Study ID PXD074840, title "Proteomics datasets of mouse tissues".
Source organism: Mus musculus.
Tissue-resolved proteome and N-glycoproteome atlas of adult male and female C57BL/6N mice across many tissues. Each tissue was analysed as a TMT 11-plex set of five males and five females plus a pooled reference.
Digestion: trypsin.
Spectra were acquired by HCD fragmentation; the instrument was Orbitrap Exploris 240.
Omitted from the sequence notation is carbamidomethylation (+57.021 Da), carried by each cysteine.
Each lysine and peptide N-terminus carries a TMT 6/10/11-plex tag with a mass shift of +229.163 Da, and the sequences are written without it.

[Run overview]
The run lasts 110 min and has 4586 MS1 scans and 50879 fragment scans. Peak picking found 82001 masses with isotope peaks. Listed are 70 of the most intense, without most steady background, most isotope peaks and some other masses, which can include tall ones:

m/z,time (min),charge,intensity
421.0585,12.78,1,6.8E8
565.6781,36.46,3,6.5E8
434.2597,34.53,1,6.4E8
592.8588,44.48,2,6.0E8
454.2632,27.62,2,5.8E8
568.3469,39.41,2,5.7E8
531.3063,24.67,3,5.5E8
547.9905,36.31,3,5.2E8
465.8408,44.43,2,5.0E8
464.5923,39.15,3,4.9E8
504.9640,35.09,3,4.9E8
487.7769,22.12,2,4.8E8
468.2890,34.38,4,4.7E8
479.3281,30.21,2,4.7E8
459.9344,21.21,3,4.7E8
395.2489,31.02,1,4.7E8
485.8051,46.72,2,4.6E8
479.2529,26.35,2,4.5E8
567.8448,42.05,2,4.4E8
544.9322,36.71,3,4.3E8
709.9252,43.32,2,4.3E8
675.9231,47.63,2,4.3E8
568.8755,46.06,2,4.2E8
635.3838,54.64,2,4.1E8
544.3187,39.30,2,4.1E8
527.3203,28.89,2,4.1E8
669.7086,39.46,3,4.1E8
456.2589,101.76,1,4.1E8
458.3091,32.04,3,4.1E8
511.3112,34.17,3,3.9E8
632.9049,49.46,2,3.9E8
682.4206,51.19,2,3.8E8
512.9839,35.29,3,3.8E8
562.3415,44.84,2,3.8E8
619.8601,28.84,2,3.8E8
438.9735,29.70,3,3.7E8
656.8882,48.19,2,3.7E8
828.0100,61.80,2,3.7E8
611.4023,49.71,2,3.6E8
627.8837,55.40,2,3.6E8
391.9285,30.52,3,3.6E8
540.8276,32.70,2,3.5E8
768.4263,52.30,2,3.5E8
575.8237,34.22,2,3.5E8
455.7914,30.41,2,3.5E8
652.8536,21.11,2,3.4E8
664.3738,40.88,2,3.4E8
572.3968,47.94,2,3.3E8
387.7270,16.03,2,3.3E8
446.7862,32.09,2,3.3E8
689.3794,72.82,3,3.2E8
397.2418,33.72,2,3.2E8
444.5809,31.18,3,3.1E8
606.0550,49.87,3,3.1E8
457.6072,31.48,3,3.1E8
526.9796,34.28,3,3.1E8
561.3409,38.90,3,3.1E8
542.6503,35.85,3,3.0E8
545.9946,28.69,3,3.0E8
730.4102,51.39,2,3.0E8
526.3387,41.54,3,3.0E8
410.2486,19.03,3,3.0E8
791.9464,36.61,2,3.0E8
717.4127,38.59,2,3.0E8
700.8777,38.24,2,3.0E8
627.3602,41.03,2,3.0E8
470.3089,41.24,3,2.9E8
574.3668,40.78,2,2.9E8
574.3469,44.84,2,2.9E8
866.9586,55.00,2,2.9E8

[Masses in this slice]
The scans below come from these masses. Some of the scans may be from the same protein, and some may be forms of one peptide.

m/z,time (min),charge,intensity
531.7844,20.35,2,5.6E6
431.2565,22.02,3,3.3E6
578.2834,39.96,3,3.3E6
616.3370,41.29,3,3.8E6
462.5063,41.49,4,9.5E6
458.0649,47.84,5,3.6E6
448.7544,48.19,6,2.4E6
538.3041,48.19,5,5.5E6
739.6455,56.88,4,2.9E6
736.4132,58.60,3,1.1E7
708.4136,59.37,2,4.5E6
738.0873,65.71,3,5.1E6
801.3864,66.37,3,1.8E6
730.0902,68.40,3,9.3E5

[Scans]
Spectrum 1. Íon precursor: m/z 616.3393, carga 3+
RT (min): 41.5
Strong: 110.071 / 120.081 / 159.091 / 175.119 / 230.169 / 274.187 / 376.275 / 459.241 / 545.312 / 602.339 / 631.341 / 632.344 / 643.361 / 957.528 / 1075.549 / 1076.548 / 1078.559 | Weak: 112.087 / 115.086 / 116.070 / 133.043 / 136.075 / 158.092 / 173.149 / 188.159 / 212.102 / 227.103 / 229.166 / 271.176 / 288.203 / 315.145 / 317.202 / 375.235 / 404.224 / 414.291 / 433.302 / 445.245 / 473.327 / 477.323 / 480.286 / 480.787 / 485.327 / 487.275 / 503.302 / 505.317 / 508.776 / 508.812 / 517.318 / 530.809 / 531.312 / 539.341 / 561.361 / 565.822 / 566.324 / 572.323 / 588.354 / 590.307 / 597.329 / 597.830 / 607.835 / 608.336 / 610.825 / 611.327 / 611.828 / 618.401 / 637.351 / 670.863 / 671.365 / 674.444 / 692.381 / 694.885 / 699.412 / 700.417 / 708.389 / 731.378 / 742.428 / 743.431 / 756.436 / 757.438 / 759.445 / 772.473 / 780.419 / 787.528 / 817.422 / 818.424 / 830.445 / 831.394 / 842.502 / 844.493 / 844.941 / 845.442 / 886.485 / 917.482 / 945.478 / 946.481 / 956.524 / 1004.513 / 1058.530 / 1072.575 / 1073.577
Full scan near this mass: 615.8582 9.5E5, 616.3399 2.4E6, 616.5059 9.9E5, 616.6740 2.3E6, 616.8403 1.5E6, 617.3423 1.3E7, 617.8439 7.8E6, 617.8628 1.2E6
Best candidate: LDEEDKLSHFR, 0.85; else none of these, 0.15
From: Kynureninase (Kynu, Q9CXF0)
Fragment ions:
imm. H	110.071
imm. R-NH3	112.087
imm. F	120.081
y1-NH3+	158.092
y1+	175.119
intact tag	230.169
y3+	459.241
y6++	508.812
y7++	566.324
b8++	694.885
b5+	831.394

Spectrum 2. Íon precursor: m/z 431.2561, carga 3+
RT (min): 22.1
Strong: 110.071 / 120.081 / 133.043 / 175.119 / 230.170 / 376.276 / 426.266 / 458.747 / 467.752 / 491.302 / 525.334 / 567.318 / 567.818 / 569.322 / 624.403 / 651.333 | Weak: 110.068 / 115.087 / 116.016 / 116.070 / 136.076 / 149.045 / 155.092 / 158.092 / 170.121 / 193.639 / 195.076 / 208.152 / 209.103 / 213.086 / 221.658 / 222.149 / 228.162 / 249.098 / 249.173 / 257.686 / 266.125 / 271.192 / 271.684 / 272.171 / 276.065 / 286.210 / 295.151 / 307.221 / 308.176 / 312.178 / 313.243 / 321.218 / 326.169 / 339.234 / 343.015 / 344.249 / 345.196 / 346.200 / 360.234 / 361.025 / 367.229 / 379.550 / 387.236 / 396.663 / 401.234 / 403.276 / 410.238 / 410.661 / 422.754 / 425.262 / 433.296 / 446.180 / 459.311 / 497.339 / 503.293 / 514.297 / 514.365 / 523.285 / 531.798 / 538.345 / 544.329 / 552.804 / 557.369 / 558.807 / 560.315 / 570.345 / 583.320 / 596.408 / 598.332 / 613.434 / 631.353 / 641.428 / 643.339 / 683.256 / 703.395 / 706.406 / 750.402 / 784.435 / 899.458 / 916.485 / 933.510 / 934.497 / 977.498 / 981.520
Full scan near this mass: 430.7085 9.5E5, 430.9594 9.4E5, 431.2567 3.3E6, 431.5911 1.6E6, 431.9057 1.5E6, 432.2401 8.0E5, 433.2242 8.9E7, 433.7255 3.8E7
Best candidate: RGVVCDK, 0.99
From: Kynureninase (Kynu, Q9CXF0)
Fragment ions:
imm. C(cam)	133.043
b1++	193.639
b2++	222.149
intact tag	230.170
b3++	271.684
b4++	321.218
y3++	326.169
y1+	376.276
b5++	401.234
b2-NH3+	426.266
b6++	458.747
y2+	491.302
a3+	514.365
b3-NH3+	525.334
a4+	613.434
b4-NH3+	624.403
b4+	641.428
y3+	651.333
y4+	750.402
b5-NH3+	784.435
b6-NH3+	899.458
b6+	916.485

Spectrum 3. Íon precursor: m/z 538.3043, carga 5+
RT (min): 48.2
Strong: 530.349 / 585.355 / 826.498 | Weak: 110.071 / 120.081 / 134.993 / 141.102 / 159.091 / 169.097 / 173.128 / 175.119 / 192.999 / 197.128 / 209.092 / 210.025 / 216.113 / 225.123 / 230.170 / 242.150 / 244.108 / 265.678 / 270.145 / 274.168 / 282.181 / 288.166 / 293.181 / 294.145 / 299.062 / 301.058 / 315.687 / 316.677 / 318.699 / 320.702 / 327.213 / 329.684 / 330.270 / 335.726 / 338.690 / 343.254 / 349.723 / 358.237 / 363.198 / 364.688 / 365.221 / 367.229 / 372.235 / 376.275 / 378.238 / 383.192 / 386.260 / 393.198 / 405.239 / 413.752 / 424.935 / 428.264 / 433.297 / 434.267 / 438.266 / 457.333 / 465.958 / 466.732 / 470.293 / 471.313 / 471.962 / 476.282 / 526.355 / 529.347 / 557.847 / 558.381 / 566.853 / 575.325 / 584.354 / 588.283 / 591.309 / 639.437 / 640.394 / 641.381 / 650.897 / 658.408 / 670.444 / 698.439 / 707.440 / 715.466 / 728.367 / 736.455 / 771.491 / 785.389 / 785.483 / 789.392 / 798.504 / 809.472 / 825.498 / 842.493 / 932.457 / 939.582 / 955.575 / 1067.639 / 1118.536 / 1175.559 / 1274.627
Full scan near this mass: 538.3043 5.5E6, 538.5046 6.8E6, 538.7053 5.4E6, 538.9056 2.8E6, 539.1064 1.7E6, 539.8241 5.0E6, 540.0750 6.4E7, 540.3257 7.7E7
Best candidate: HAHTVKPALVGWFGHDLSTR, 0.99
From: Kynureninase (Kynu, Q9CXF0)
Fragment ions:
imm. H	110.071
imm. F	120.081
imm. W	159.091
y1+	175.119
intact tag	230.170
int PAL	282.181
b3++	288.166
b4-H2O++	329.684
b4++	338.690
y3+	363.198
y6++	364.688
b1+	367.229
b6+++	378.238
y7++	393.198
b8+++	434.267
b2+	438.266
y8++	466.732
b9+++	471.962
y4+	476.282
int KPA	526.355
b6-H2O++	557.847
int TVK	558.381
b6++	566.853
b3+	575.325
y10++	588.283
y5+	591.309
int KPAL	639.437
b8++	650.897
b9-H2O++	698.439
b9++	707.440
y6+	728.367
y7+	785.389
b11++	785.483
y8+	932.457
y9+	1118.536
y10+	1175.559
y11+	1274.627

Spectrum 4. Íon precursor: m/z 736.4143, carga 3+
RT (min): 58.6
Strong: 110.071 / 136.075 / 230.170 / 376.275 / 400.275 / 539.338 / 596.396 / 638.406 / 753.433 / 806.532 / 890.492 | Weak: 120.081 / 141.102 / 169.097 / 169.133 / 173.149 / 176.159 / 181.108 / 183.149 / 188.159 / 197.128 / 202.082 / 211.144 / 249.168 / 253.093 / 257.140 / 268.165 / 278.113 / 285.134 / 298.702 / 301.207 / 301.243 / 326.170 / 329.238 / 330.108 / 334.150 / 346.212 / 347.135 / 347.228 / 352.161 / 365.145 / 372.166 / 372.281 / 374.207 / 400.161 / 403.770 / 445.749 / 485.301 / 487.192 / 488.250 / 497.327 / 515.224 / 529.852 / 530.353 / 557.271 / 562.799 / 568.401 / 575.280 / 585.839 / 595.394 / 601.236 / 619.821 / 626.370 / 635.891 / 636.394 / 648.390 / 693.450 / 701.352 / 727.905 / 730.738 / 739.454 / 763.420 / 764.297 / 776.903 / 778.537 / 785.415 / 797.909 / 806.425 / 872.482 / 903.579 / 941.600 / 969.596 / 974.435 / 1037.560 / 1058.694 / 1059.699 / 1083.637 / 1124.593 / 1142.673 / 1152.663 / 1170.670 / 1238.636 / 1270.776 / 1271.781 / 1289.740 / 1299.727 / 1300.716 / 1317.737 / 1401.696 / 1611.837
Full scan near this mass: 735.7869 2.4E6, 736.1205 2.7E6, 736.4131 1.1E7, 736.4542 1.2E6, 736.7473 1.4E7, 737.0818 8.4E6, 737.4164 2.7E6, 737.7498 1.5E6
Best candidate: VAPVPLYNSFHDVYK, 0.99
From: Kynureninase (Kynu, Q9CXF0)
Fragment ions:
imm. H	110.071
imm. F	120.081
imm. Y	136.075
int AP-CO	141.102
int AP	169.097
int PV-CO	169.133
int PL-CO	183.149
int PV	197.128
int NS	202.082
int PL	211.144
intact tag	230.170
int HD	253.093
int FH-CO	257.140
int APV	268.165
int YN	278.113
int FH	285.134
a1+	301.243
b1+	329.238
int YNS-H2O	347.135
int HDV	352.161
int YNS	365.145
int SFH	372.166
a2+	372.281
int PLY	374.207
y1+	376.275
int FHD	400.161
b2+	400.275
y5++	445.749
int SFHD	487.192
int PLYN	488.250
b3+	497.327
int HDVY	515.224
y2+	539.338
y7++	562.799
a4+	568.401
int PLYNS	575.280
b4+	596.396
y8++	619.821
y3+	638.406
b5+	693.450
y9++	701.352
b11++	727.905
prec-NH3+++	730.738
y4+	753.433
b12-NH3++	776.903
a6+	778.537
b12++	785.415
y11-NH3++	797.909
y11++	806.425
b6+	806.532
y5-H2O+	872.482
y5+	890.492
a7+	941.600
b7+	969.596
y6+	1037.560
b8+	1083.637
y7+	1124.593
a9+	1142.673
b9-H2O+	1152.663
b9+	1170.670
y8+	1238.636
a10+	1289.740
b10-H2O+	1299.727
b10-NH3+	1300.716
b10+	1317.737
y9+	1401.696
y11+	1611.837
Probably co-isolated: APLDIPVPDPVKEK (3+), giving b4+ 626.370, b5+ 739.454, y5+ 1058.694, y7+ 1270.776

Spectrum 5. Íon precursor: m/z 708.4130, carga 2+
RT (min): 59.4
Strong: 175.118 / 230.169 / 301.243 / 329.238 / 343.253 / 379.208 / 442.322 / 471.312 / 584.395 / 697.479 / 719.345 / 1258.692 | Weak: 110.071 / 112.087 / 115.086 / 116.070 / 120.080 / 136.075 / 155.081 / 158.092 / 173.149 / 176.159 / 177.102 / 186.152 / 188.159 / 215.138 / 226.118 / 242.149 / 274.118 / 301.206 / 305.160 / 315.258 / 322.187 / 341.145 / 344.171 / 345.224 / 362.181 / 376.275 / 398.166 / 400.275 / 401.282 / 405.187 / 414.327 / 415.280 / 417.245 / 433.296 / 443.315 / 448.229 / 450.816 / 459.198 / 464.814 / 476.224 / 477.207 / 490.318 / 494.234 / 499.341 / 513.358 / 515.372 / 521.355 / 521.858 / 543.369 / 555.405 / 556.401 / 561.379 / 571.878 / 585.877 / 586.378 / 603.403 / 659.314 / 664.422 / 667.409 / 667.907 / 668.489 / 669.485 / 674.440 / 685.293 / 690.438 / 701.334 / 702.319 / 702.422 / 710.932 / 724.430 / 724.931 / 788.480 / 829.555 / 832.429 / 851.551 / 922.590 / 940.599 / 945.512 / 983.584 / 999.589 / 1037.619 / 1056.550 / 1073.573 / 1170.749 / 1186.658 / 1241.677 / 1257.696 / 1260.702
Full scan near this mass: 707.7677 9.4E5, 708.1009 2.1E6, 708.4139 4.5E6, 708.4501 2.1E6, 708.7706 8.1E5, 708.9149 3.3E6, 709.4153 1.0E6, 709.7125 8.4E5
Best candidate: LQLIPGAN(deam)GFR, 0.99
From: Kynureninase (Kynu, Q9CXF0)
Fragment ions:
imm. R-NH3	112.087
imm. F	120.080
int PG	155.081
y1-NH3+	158.092
y1+	175.118
int PGA	226.118
intact tag	230.169
int QL	242.149
y2-NH3+	305.160
a1+	315.258
y2+	322.187
int PGAN(deam)	341.145
b1+	343.253
y3-NH3+	362.181
y3+	379.208
int PGAN(deam)G	398.166
a2+	443.315
b2+	471.312
y4-H2O+	476.224
y4-NH3+	477.207
y4+	494.234
a3+	556.401
b3+	584.395
a4+	669.485
b4+	697.479
y7-NH3+	702.319
y7+	719.345
y8+	832.429
b6+	851.551
b7+	922.590
y9+	945.512
b8+	1037.619
y10-NH3+	1056.550
y10+	1073.573

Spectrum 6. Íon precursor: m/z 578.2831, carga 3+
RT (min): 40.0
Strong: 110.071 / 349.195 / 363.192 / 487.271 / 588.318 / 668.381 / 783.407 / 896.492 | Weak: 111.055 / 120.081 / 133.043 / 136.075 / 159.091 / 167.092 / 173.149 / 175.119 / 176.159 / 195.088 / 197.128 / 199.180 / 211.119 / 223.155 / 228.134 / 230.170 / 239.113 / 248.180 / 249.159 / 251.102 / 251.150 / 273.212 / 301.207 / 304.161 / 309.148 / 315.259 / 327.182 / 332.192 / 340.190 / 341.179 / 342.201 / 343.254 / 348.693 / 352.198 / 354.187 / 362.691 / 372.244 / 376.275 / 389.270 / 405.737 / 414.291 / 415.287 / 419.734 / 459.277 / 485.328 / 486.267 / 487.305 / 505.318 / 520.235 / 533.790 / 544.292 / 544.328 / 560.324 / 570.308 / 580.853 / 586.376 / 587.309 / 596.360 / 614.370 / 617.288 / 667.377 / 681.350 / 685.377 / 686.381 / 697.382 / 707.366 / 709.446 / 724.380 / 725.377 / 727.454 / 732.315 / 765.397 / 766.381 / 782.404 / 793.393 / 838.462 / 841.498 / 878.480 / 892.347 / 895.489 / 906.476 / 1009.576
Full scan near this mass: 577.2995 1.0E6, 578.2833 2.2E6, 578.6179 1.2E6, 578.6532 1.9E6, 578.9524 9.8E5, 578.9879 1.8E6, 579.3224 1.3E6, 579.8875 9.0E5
Best candidate: IAAELNCDPTDER, 0.90
From: Kynureninase (Kynu, Q9CXF0)
Fragment ions:
imm. C(cam)	133.043
y1+	175.119
intact tag	230.170
y2+	304.161
y5++	309.148
a1+	315.259
b1+	343.254
b2+	414.291
b3+	485.328
y4+	520.235
a4+	586.376
b4-H2O+	596.360
b4+	614.370
y5+	617.288
b5-H2O+	709.446
b5+	727.454
y6+	732.315
b6+	841.498
y7+	892.347
Probably co-isolated: AADTHLIDYEK (3+), giving b2+ 372.244, y1+ 376.275, b3+ 487.271, y2+ 505.318, b4+ 588.318, y3+ 668.381, b5+ 725.377, y4+ 783.407, b6+ 838.462, y5+ 896.492, y6+ 1009.576

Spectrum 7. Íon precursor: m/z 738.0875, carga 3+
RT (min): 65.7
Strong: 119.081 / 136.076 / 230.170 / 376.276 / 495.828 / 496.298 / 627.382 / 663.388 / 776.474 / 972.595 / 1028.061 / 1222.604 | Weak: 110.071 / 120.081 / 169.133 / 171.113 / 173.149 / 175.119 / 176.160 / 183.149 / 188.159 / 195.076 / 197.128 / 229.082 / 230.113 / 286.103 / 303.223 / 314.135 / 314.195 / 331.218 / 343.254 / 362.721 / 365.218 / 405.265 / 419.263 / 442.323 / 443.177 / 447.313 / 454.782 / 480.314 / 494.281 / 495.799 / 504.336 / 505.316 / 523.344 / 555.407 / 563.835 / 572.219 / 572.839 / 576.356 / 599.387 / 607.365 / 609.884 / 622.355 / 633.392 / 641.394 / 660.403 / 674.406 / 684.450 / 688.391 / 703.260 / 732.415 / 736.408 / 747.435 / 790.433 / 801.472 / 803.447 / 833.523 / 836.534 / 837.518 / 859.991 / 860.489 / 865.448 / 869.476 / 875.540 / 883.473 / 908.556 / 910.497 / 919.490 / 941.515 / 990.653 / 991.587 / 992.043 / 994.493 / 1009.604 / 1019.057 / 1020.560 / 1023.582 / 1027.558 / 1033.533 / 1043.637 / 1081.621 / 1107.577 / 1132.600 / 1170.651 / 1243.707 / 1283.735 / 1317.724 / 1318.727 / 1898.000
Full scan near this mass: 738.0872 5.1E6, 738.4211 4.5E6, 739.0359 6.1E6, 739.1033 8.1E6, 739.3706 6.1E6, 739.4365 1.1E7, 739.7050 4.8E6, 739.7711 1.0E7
Best candidate: TYLEEELDKWAK, 0.99
From: Kynureninase (Kynu, Q9CXF0)
Fragment ions:
imm. Y	136.076
intact tag	230.170
a1+	303.223
b1+	331.218
y1+	376.276
y2+	447.313
b2+	494.281
y4++	495.828
b3+	607.365
y6++	609.884
y3+	633.392
y7++	674.406
prec-NH3+++	732.415
b4+	736.408
b9++	790.433
y9++	803.447
y10++	859.991
y10++ isotope	860.489
b5+	865.448
b10++	883.473
y11++	941.515
y4+	990.653
b6+	994.493
b7+	1107.577
b8+	1222.604

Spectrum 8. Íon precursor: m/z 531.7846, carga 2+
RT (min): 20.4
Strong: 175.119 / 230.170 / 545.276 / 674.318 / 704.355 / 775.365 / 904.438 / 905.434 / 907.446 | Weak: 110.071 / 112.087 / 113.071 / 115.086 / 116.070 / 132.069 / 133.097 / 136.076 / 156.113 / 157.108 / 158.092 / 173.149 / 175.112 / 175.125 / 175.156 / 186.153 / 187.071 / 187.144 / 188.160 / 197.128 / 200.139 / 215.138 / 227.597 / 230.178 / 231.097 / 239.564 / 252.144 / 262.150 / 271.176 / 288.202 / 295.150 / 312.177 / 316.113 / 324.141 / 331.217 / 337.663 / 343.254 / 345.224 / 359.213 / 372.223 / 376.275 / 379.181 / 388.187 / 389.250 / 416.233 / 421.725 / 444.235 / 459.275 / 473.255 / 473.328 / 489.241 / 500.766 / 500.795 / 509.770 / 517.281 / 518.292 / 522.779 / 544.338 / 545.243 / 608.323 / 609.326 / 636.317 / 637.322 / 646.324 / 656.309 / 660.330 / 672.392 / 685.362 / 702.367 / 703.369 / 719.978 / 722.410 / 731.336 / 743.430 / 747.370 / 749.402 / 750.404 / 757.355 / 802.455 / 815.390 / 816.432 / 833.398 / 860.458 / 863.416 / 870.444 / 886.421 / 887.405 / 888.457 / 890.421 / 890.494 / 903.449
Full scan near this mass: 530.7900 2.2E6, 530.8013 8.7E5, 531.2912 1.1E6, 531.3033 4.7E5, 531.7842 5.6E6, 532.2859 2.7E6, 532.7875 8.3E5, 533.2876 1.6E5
Best candidate: EGEETLR, 0.99
From: Kynureninase (Kynu, Q9CXF0)
Fragment ions:
imm. R-NH3	112.087
y1-H2O+	157.108
y1-NH3+	158.092
y1+	175.119
int GE	187.071
int TL-CO	187.144
int TL-H2O	197.128
int TL	215.138
intact tag	230.170
int ET	231.097
y2-NH3+	271.176
y2+	288.202
int GEE	316.113
a1+	331.217
b1+	359.213
y3-NH3+	372.223
y3+	389.250
b2+	416.233
a3+	517.281
y4+	518.292
prec-H2O++	522.779
b3+	545.276
a4+	646.324
b4-H2O+	656.309
b4+	674.318
y6+	704.355
a5+	747.370
b5-H2O+	757.355
b5+	775.365
a6+	860.458
b6-H2O+	870.444
b6+	888.457

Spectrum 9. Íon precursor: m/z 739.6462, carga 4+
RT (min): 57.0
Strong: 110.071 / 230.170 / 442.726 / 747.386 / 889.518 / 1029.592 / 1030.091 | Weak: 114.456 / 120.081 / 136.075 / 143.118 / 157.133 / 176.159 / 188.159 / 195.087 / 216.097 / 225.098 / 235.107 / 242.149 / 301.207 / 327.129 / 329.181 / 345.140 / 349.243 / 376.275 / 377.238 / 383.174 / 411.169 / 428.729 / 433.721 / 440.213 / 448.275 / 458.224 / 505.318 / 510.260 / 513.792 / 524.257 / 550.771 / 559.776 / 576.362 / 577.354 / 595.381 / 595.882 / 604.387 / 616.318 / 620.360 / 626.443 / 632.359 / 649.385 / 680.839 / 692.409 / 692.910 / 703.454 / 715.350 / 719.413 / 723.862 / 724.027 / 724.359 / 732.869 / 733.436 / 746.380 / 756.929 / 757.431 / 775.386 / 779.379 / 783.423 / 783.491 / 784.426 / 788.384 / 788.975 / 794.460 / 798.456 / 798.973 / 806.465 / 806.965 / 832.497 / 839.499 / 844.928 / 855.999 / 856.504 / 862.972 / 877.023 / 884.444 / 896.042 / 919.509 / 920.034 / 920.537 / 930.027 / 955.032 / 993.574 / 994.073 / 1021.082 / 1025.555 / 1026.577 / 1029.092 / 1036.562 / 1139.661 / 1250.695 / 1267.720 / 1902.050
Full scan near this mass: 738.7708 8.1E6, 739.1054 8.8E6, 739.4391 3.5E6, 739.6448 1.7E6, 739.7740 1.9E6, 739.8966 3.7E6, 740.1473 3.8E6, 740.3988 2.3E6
Best candidate: AFPSDHYAIESQIQLHGLDVEK, 0.99
From: Kynureninase (Kynu, Q9CXF0)
Fragment ions:
imm. H	110.071
imm. F	120.081
imm. Y	136.075
int HG	195.087
int SQ	216.097
intact tag	230.170
int YA	235.107
int QI	242.149
b1+	301.207
int ESQ-H2O	327.129
int SQI	329.181
int ESQ	345.140
y1+	376.275
b6-H2O++	433.721
b6++	442.726
b2+	448.275
int IESQ	458.224
y2+	505.318
y7++	513.792
b7++	524.257
b8-H2O++	550.771
b8++	559.776
y3+	604.387
b9++	616.318
b4+	632.359
b10++	680.839
b11-H2O++	715.350
y4+	719.413
b11++	724.359
b5+	747.386
b12-H2O++	779.379
b12++	788.384
y12++	798.456
y5+	832.497
b13++	844.928
y13++	862.972
b6+	884.444
y6+	889.518
y14++	919.509
y15++	955.032
y7+	1026.577
y16++	1036.562
y8+	1139.661
y9-NH3+	1250.695
y9+	1267.720
Probably co-isolated: FSGVYLEKEVVEK (3+), giving b4+ 620.360, y4+ 703.454, b5+ 783.423, b7+ 1025.555

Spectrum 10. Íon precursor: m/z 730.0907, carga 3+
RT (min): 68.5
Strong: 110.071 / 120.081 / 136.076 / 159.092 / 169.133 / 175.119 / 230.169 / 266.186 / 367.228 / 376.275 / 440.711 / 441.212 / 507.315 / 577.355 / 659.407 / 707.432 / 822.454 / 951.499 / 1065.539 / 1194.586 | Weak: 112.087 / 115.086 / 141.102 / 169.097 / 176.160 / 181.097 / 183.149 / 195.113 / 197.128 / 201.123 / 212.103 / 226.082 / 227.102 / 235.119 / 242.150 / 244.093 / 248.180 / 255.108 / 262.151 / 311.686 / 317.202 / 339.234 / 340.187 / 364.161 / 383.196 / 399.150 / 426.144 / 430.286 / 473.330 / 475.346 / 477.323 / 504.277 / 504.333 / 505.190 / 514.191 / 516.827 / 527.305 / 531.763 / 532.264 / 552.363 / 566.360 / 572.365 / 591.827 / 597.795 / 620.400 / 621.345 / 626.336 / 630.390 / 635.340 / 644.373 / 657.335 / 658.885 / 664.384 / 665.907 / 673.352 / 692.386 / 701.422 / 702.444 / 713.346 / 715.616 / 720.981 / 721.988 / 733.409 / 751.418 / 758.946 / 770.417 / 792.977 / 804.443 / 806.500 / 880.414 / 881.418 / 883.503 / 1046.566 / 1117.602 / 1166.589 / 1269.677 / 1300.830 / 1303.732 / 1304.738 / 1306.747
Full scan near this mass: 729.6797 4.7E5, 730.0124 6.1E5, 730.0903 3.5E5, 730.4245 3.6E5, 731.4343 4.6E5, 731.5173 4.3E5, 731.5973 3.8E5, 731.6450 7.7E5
Best candidate: RPWIVGDESIVSLMK, 0.90
From: Kynureninase (Kynu, Q9CXF0)
Fragment ions:
imm. R-NH3	112.087
imm. W	159.092
intact tag	230.169
y1+	376.275
y2+	507.315
b7++	527.305
b8++	591.827
y3+	620.400
b9-H2O++	626.336
b9++	635.340
y4+	707.432
y5+	806.500
b9+	1269.677

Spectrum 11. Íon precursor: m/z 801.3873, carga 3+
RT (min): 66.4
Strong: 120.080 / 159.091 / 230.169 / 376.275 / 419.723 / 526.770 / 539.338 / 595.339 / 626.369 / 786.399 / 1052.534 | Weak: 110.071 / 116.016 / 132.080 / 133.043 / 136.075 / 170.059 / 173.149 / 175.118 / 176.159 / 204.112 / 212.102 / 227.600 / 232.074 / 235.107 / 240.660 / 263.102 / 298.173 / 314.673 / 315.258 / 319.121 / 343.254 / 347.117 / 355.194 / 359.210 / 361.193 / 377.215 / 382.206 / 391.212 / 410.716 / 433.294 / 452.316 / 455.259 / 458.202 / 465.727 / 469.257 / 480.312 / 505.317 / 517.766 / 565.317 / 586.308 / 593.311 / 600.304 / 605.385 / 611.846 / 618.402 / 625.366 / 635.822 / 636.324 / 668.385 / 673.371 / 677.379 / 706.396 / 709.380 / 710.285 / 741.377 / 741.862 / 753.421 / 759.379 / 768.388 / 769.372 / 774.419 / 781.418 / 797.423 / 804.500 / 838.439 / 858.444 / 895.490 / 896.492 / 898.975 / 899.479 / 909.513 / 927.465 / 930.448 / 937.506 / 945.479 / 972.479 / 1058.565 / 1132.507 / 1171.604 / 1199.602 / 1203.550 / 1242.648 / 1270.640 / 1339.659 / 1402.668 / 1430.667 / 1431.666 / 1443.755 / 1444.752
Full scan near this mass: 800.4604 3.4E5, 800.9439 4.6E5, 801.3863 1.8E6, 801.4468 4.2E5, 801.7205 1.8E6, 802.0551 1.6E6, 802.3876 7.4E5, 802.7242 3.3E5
Best candidate: LHDWGVDFACWCSYK, 0.99
From: Kynureninase (Kynu, Q9CXF0)
Fragment ions:
imm. H	110.071
imm. F	120.080
imm. C(cam)	133.043
imm. Y	136.075
imm. W	159.091
intact tag	230.169
int AC	232.074
int DF-CO	235.107
b2++	240.660
int DF	263.102
b3++	298.173
a1+	315.258
int CW-CO	319.121
b1+	343.254
int CW	347.117
y1+	376.275
b4-H2O++	382.206
b4++	391.212
b5-H2O++	410.716
b5++	419.723
a2+	452.316
int DWGV	458.202
b6++	469.257
b2+	480.312
b7-H2O++	517.766
b7++	526.770
y2+	539.338
b3+	595.339
b8++	600.304
y3+	626.369
b9++	635.822
b9++ isotope	636.324
a4+	753.421
y4-H2O+	768.388
y4-NH3+	769.372
b4+	781.418
y4+	786.399
b5+	838.439
a6+	909.513
b6+	937.506
y5+	972.479
b7+	1052.534
y6+	1132.507
a8+	1171.604
b8+	1199.602
y7+	1203.550
a9+	1242.648
b9+	1270.640
a10+	1402.668
b10+	1430.667
b10+ isotope	1431.666

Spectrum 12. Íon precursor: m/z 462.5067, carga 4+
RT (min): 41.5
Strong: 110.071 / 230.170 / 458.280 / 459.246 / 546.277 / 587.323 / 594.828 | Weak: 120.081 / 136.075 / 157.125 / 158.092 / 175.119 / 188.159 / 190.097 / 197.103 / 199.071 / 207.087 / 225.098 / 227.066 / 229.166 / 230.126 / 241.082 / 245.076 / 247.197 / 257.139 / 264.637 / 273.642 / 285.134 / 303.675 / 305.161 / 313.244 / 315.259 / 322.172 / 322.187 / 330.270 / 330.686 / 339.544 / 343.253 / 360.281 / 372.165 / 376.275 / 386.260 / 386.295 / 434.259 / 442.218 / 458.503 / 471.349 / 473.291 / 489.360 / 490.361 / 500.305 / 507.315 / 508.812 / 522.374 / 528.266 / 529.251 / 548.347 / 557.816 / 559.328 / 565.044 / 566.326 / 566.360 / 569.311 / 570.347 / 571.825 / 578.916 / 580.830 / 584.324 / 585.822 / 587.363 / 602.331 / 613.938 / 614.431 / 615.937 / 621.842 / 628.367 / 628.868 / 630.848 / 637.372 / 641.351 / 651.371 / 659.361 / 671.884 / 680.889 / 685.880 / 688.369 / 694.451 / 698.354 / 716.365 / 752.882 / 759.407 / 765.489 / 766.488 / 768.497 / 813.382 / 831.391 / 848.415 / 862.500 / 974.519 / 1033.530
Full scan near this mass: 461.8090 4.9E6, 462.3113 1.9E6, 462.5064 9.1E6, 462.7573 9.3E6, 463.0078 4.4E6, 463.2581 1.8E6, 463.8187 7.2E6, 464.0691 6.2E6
The same neutral mass as scan 1, in a different charge state and at about the same time. The peaks in common include that scan's b5+, y1+, y3+, y6++ and y7++.
Best candidate: LDEEDKLSHFR, 0.99
From: Kynureninase (Kynu, Q9CXF0)
Fragment ions:
imm. H	110.071
imm. F	120.081
y1-NH3+	158.092
y1+	175.119
int SH-CO	197.103
int SH-H2O	207.087
int SH	225.098
int DE-H2O	227.066
y3++	230.126
intact tag	230.170
int DE	245.076
int HF-CO	257.139
y4-H2O++	264.637
y4++	273.642
int HF	285.134
y2-NH3+	305.161
a1+	315.259
y2+	322.187
y6+++	339.544
b1+	343.253
int SHF	372.165
y3-NH3+	442.218
b2+	458.280
y3+	459.246
int KL	471.349
int DK	473.291
y6-NH3++	500.305
y6++	508.812
y4-H2O+	528.266
y4-NH3+	529.251
y4+	546.277
y7-NH3++	557.816
a3+	559.328
y7++	566.326
b3-H2O+	569.311
int EDK-H2O	584.324
b6-H2O++	585.822
b3+	587.323
b6++	594.828
int EDK	602.331
y8-H2O++	621.842
y8++	630.848
y5-H2O+	641.351
b7++	651.371
y5+	659.361
b8-H2O++	685.880
a4+	688.369
b4-H2O+	698.354
b4+	716.365
y10++	752.882
b5-H2O+	813.382
b5+	831.391

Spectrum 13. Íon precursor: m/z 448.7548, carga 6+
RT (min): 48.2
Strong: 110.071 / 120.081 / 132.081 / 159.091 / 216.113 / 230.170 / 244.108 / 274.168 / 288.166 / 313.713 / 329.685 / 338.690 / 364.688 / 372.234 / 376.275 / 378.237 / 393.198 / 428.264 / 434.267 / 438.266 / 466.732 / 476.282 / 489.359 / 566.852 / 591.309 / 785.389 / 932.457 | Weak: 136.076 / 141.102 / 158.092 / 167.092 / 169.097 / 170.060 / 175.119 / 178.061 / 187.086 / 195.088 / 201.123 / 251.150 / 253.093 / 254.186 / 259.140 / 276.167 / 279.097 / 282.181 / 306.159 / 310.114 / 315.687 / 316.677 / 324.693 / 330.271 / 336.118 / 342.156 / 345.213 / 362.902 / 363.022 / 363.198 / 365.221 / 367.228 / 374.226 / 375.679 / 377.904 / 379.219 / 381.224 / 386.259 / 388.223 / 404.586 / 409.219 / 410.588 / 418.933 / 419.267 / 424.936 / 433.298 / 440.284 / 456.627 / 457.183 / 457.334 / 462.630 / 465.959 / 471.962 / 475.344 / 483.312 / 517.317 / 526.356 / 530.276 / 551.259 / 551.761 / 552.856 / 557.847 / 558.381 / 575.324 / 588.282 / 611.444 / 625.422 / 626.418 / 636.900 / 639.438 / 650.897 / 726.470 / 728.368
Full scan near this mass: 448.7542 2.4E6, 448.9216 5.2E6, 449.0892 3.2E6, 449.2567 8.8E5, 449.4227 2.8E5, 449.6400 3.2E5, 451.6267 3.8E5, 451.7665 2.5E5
The same neutral mass as scan 3, at another charge and at about the same time. Recurring here: scan 3's y5+, y6+, y6++, y7+, y7++, y8+, y8++ and y10++.
Best candidate: HAHTVKPALVGWFGHDLSTR, 0.99
From: Kynureninase (Kynu, Q9CXF0)
Fragment ions:
imm. H	110.071
imm. F	120.081
int PA-CO	141.102
y1-NH3+	158.092
imm. W	159.091
int GH-CO	167.092
int PA	169.097
y1+	175.119
int GH	195.088
int TV	201.123
int GW-CO	216.113
intact tag	230.170
int GW	244.108
int HD	253.093
y2-NH3+	259.140
y2+	276.167
int PAL	282.181
b3++	288.166
int GHD	310.114
b4-H2O++	329.685
b4++	338.690
int FGH	342.156
y3+	363.198
y6++	364.688
b1+	367.228
b6+++	378.237
b5-H2O++	379.219
b5++	388.223
y7++	393.198
int AHTV	409.219
b7+++	410.588
b8+++	434.267
b2+	438.266
int FGHD	457.183
int VK	457.334
y8++	466.732
b9+++	471.962
y4+	476.282
int KPA	526.356
y9-NH3++	551.259
y9-NH3++ isotope	551.761
b6-H2O++	557.847
int TVK	558.381
b6++	566.852
b3+	575.324
y10++	588.282
y5+	591.309
int VKPA	625.422
int KPAL	639.438
b8++	650.897
y6+	728.368
y7+	785.389
y8+	932.457

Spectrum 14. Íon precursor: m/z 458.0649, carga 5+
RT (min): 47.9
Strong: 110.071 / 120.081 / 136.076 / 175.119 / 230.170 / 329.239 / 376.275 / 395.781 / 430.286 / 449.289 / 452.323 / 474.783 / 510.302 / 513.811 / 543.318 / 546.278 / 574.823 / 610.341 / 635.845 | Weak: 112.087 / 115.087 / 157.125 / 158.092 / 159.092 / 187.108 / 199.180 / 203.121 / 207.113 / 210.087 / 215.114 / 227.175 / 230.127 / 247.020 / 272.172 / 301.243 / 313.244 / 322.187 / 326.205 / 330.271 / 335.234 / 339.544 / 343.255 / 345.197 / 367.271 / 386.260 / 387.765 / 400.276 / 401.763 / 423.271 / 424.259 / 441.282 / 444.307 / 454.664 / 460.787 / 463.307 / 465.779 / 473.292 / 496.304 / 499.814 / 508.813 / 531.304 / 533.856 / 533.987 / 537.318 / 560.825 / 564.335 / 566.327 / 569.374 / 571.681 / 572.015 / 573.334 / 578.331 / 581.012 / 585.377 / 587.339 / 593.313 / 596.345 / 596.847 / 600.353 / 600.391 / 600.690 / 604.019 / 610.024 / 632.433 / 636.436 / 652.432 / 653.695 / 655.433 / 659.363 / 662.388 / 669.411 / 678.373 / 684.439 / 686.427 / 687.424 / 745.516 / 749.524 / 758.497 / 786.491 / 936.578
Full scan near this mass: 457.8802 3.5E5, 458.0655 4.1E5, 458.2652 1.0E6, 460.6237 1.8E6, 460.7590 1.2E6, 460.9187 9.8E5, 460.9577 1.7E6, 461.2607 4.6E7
Against scan 12, this peptide measures about 439.29 Da heavier. The peaks in common include that scan's y1+, y2+, y3++, y4+, y5+, y6++, y6+++ and y7++.
Best candidate: VALRLDEEDKLSHFR, 0.99
From: Kynureninase (Kynu, Q9CXF0)
Fragment ions:
imm. H	110.071
imm. R-NH3	112.087
imm. F	120.081
y1-NH3+	158.092
y1+	175.119
y3++	230.127
intact tag	230.170
a1+	301.243
y2+	322.187
b1+	329.239
b4++	335.234
y6+++	339.544
b2+	400.276
b6++	449.289
prec-NH3^5	454.664
y6++	508.813
b7++	513.811
b10+++	543.318
y4+	546.278
y7++	566.327
b8++	578.331
b11+++	581.012
b12+++	610.024
b9++	635.845
b4-NH3+	652.432
y5+	659.363

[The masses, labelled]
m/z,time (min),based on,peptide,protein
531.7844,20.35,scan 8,EGEETLR,Kynu
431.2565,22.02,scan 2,RGVVCDK,Kynu
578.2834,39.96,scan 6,IAAELNCDPTDER,Kynu
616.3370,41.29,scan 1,LDEEDKLSHFR,Kynu
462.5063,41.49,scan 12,LDEEDKLSHFR,Kynu
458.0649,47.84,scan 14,VALRLDEEDKLSHFR,Kynu
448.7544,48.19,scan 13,HAHTVKPALVGWFGHDLSTR,Kynu
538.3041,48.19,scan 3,HAHTVKPALVGWFGHDLSTR,Kynu
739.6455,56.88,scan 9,AFPSDHYAIESQIQLHGLDVEK,Kynu
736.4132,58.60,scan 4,VAPVPLYNSFHDVYK,Kynu
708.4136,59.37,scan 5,LQLIPGAN(deam)GFR,Kynu
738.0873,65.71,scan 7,TYLEEELDKWAK,Kynu
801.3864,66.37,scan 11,LHDWGVDFACWCSYK,Kynu
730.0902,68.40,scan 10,RPWIVGDESIVSLMK,Kynu

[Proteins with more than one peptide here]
- Scans 1, 2, 3, 4, 5, 6, 7, 8, 9, 10, 11, 12, 13 and 14: 12 peptides of Kynureninase (Kynu, Q9CXF0). These scans cover residues 16-43, 85-96, 107-121, 164-185, 194-200, 262-276, 294-313, 320-330, 421-427 and 435-449 of its 464 residues.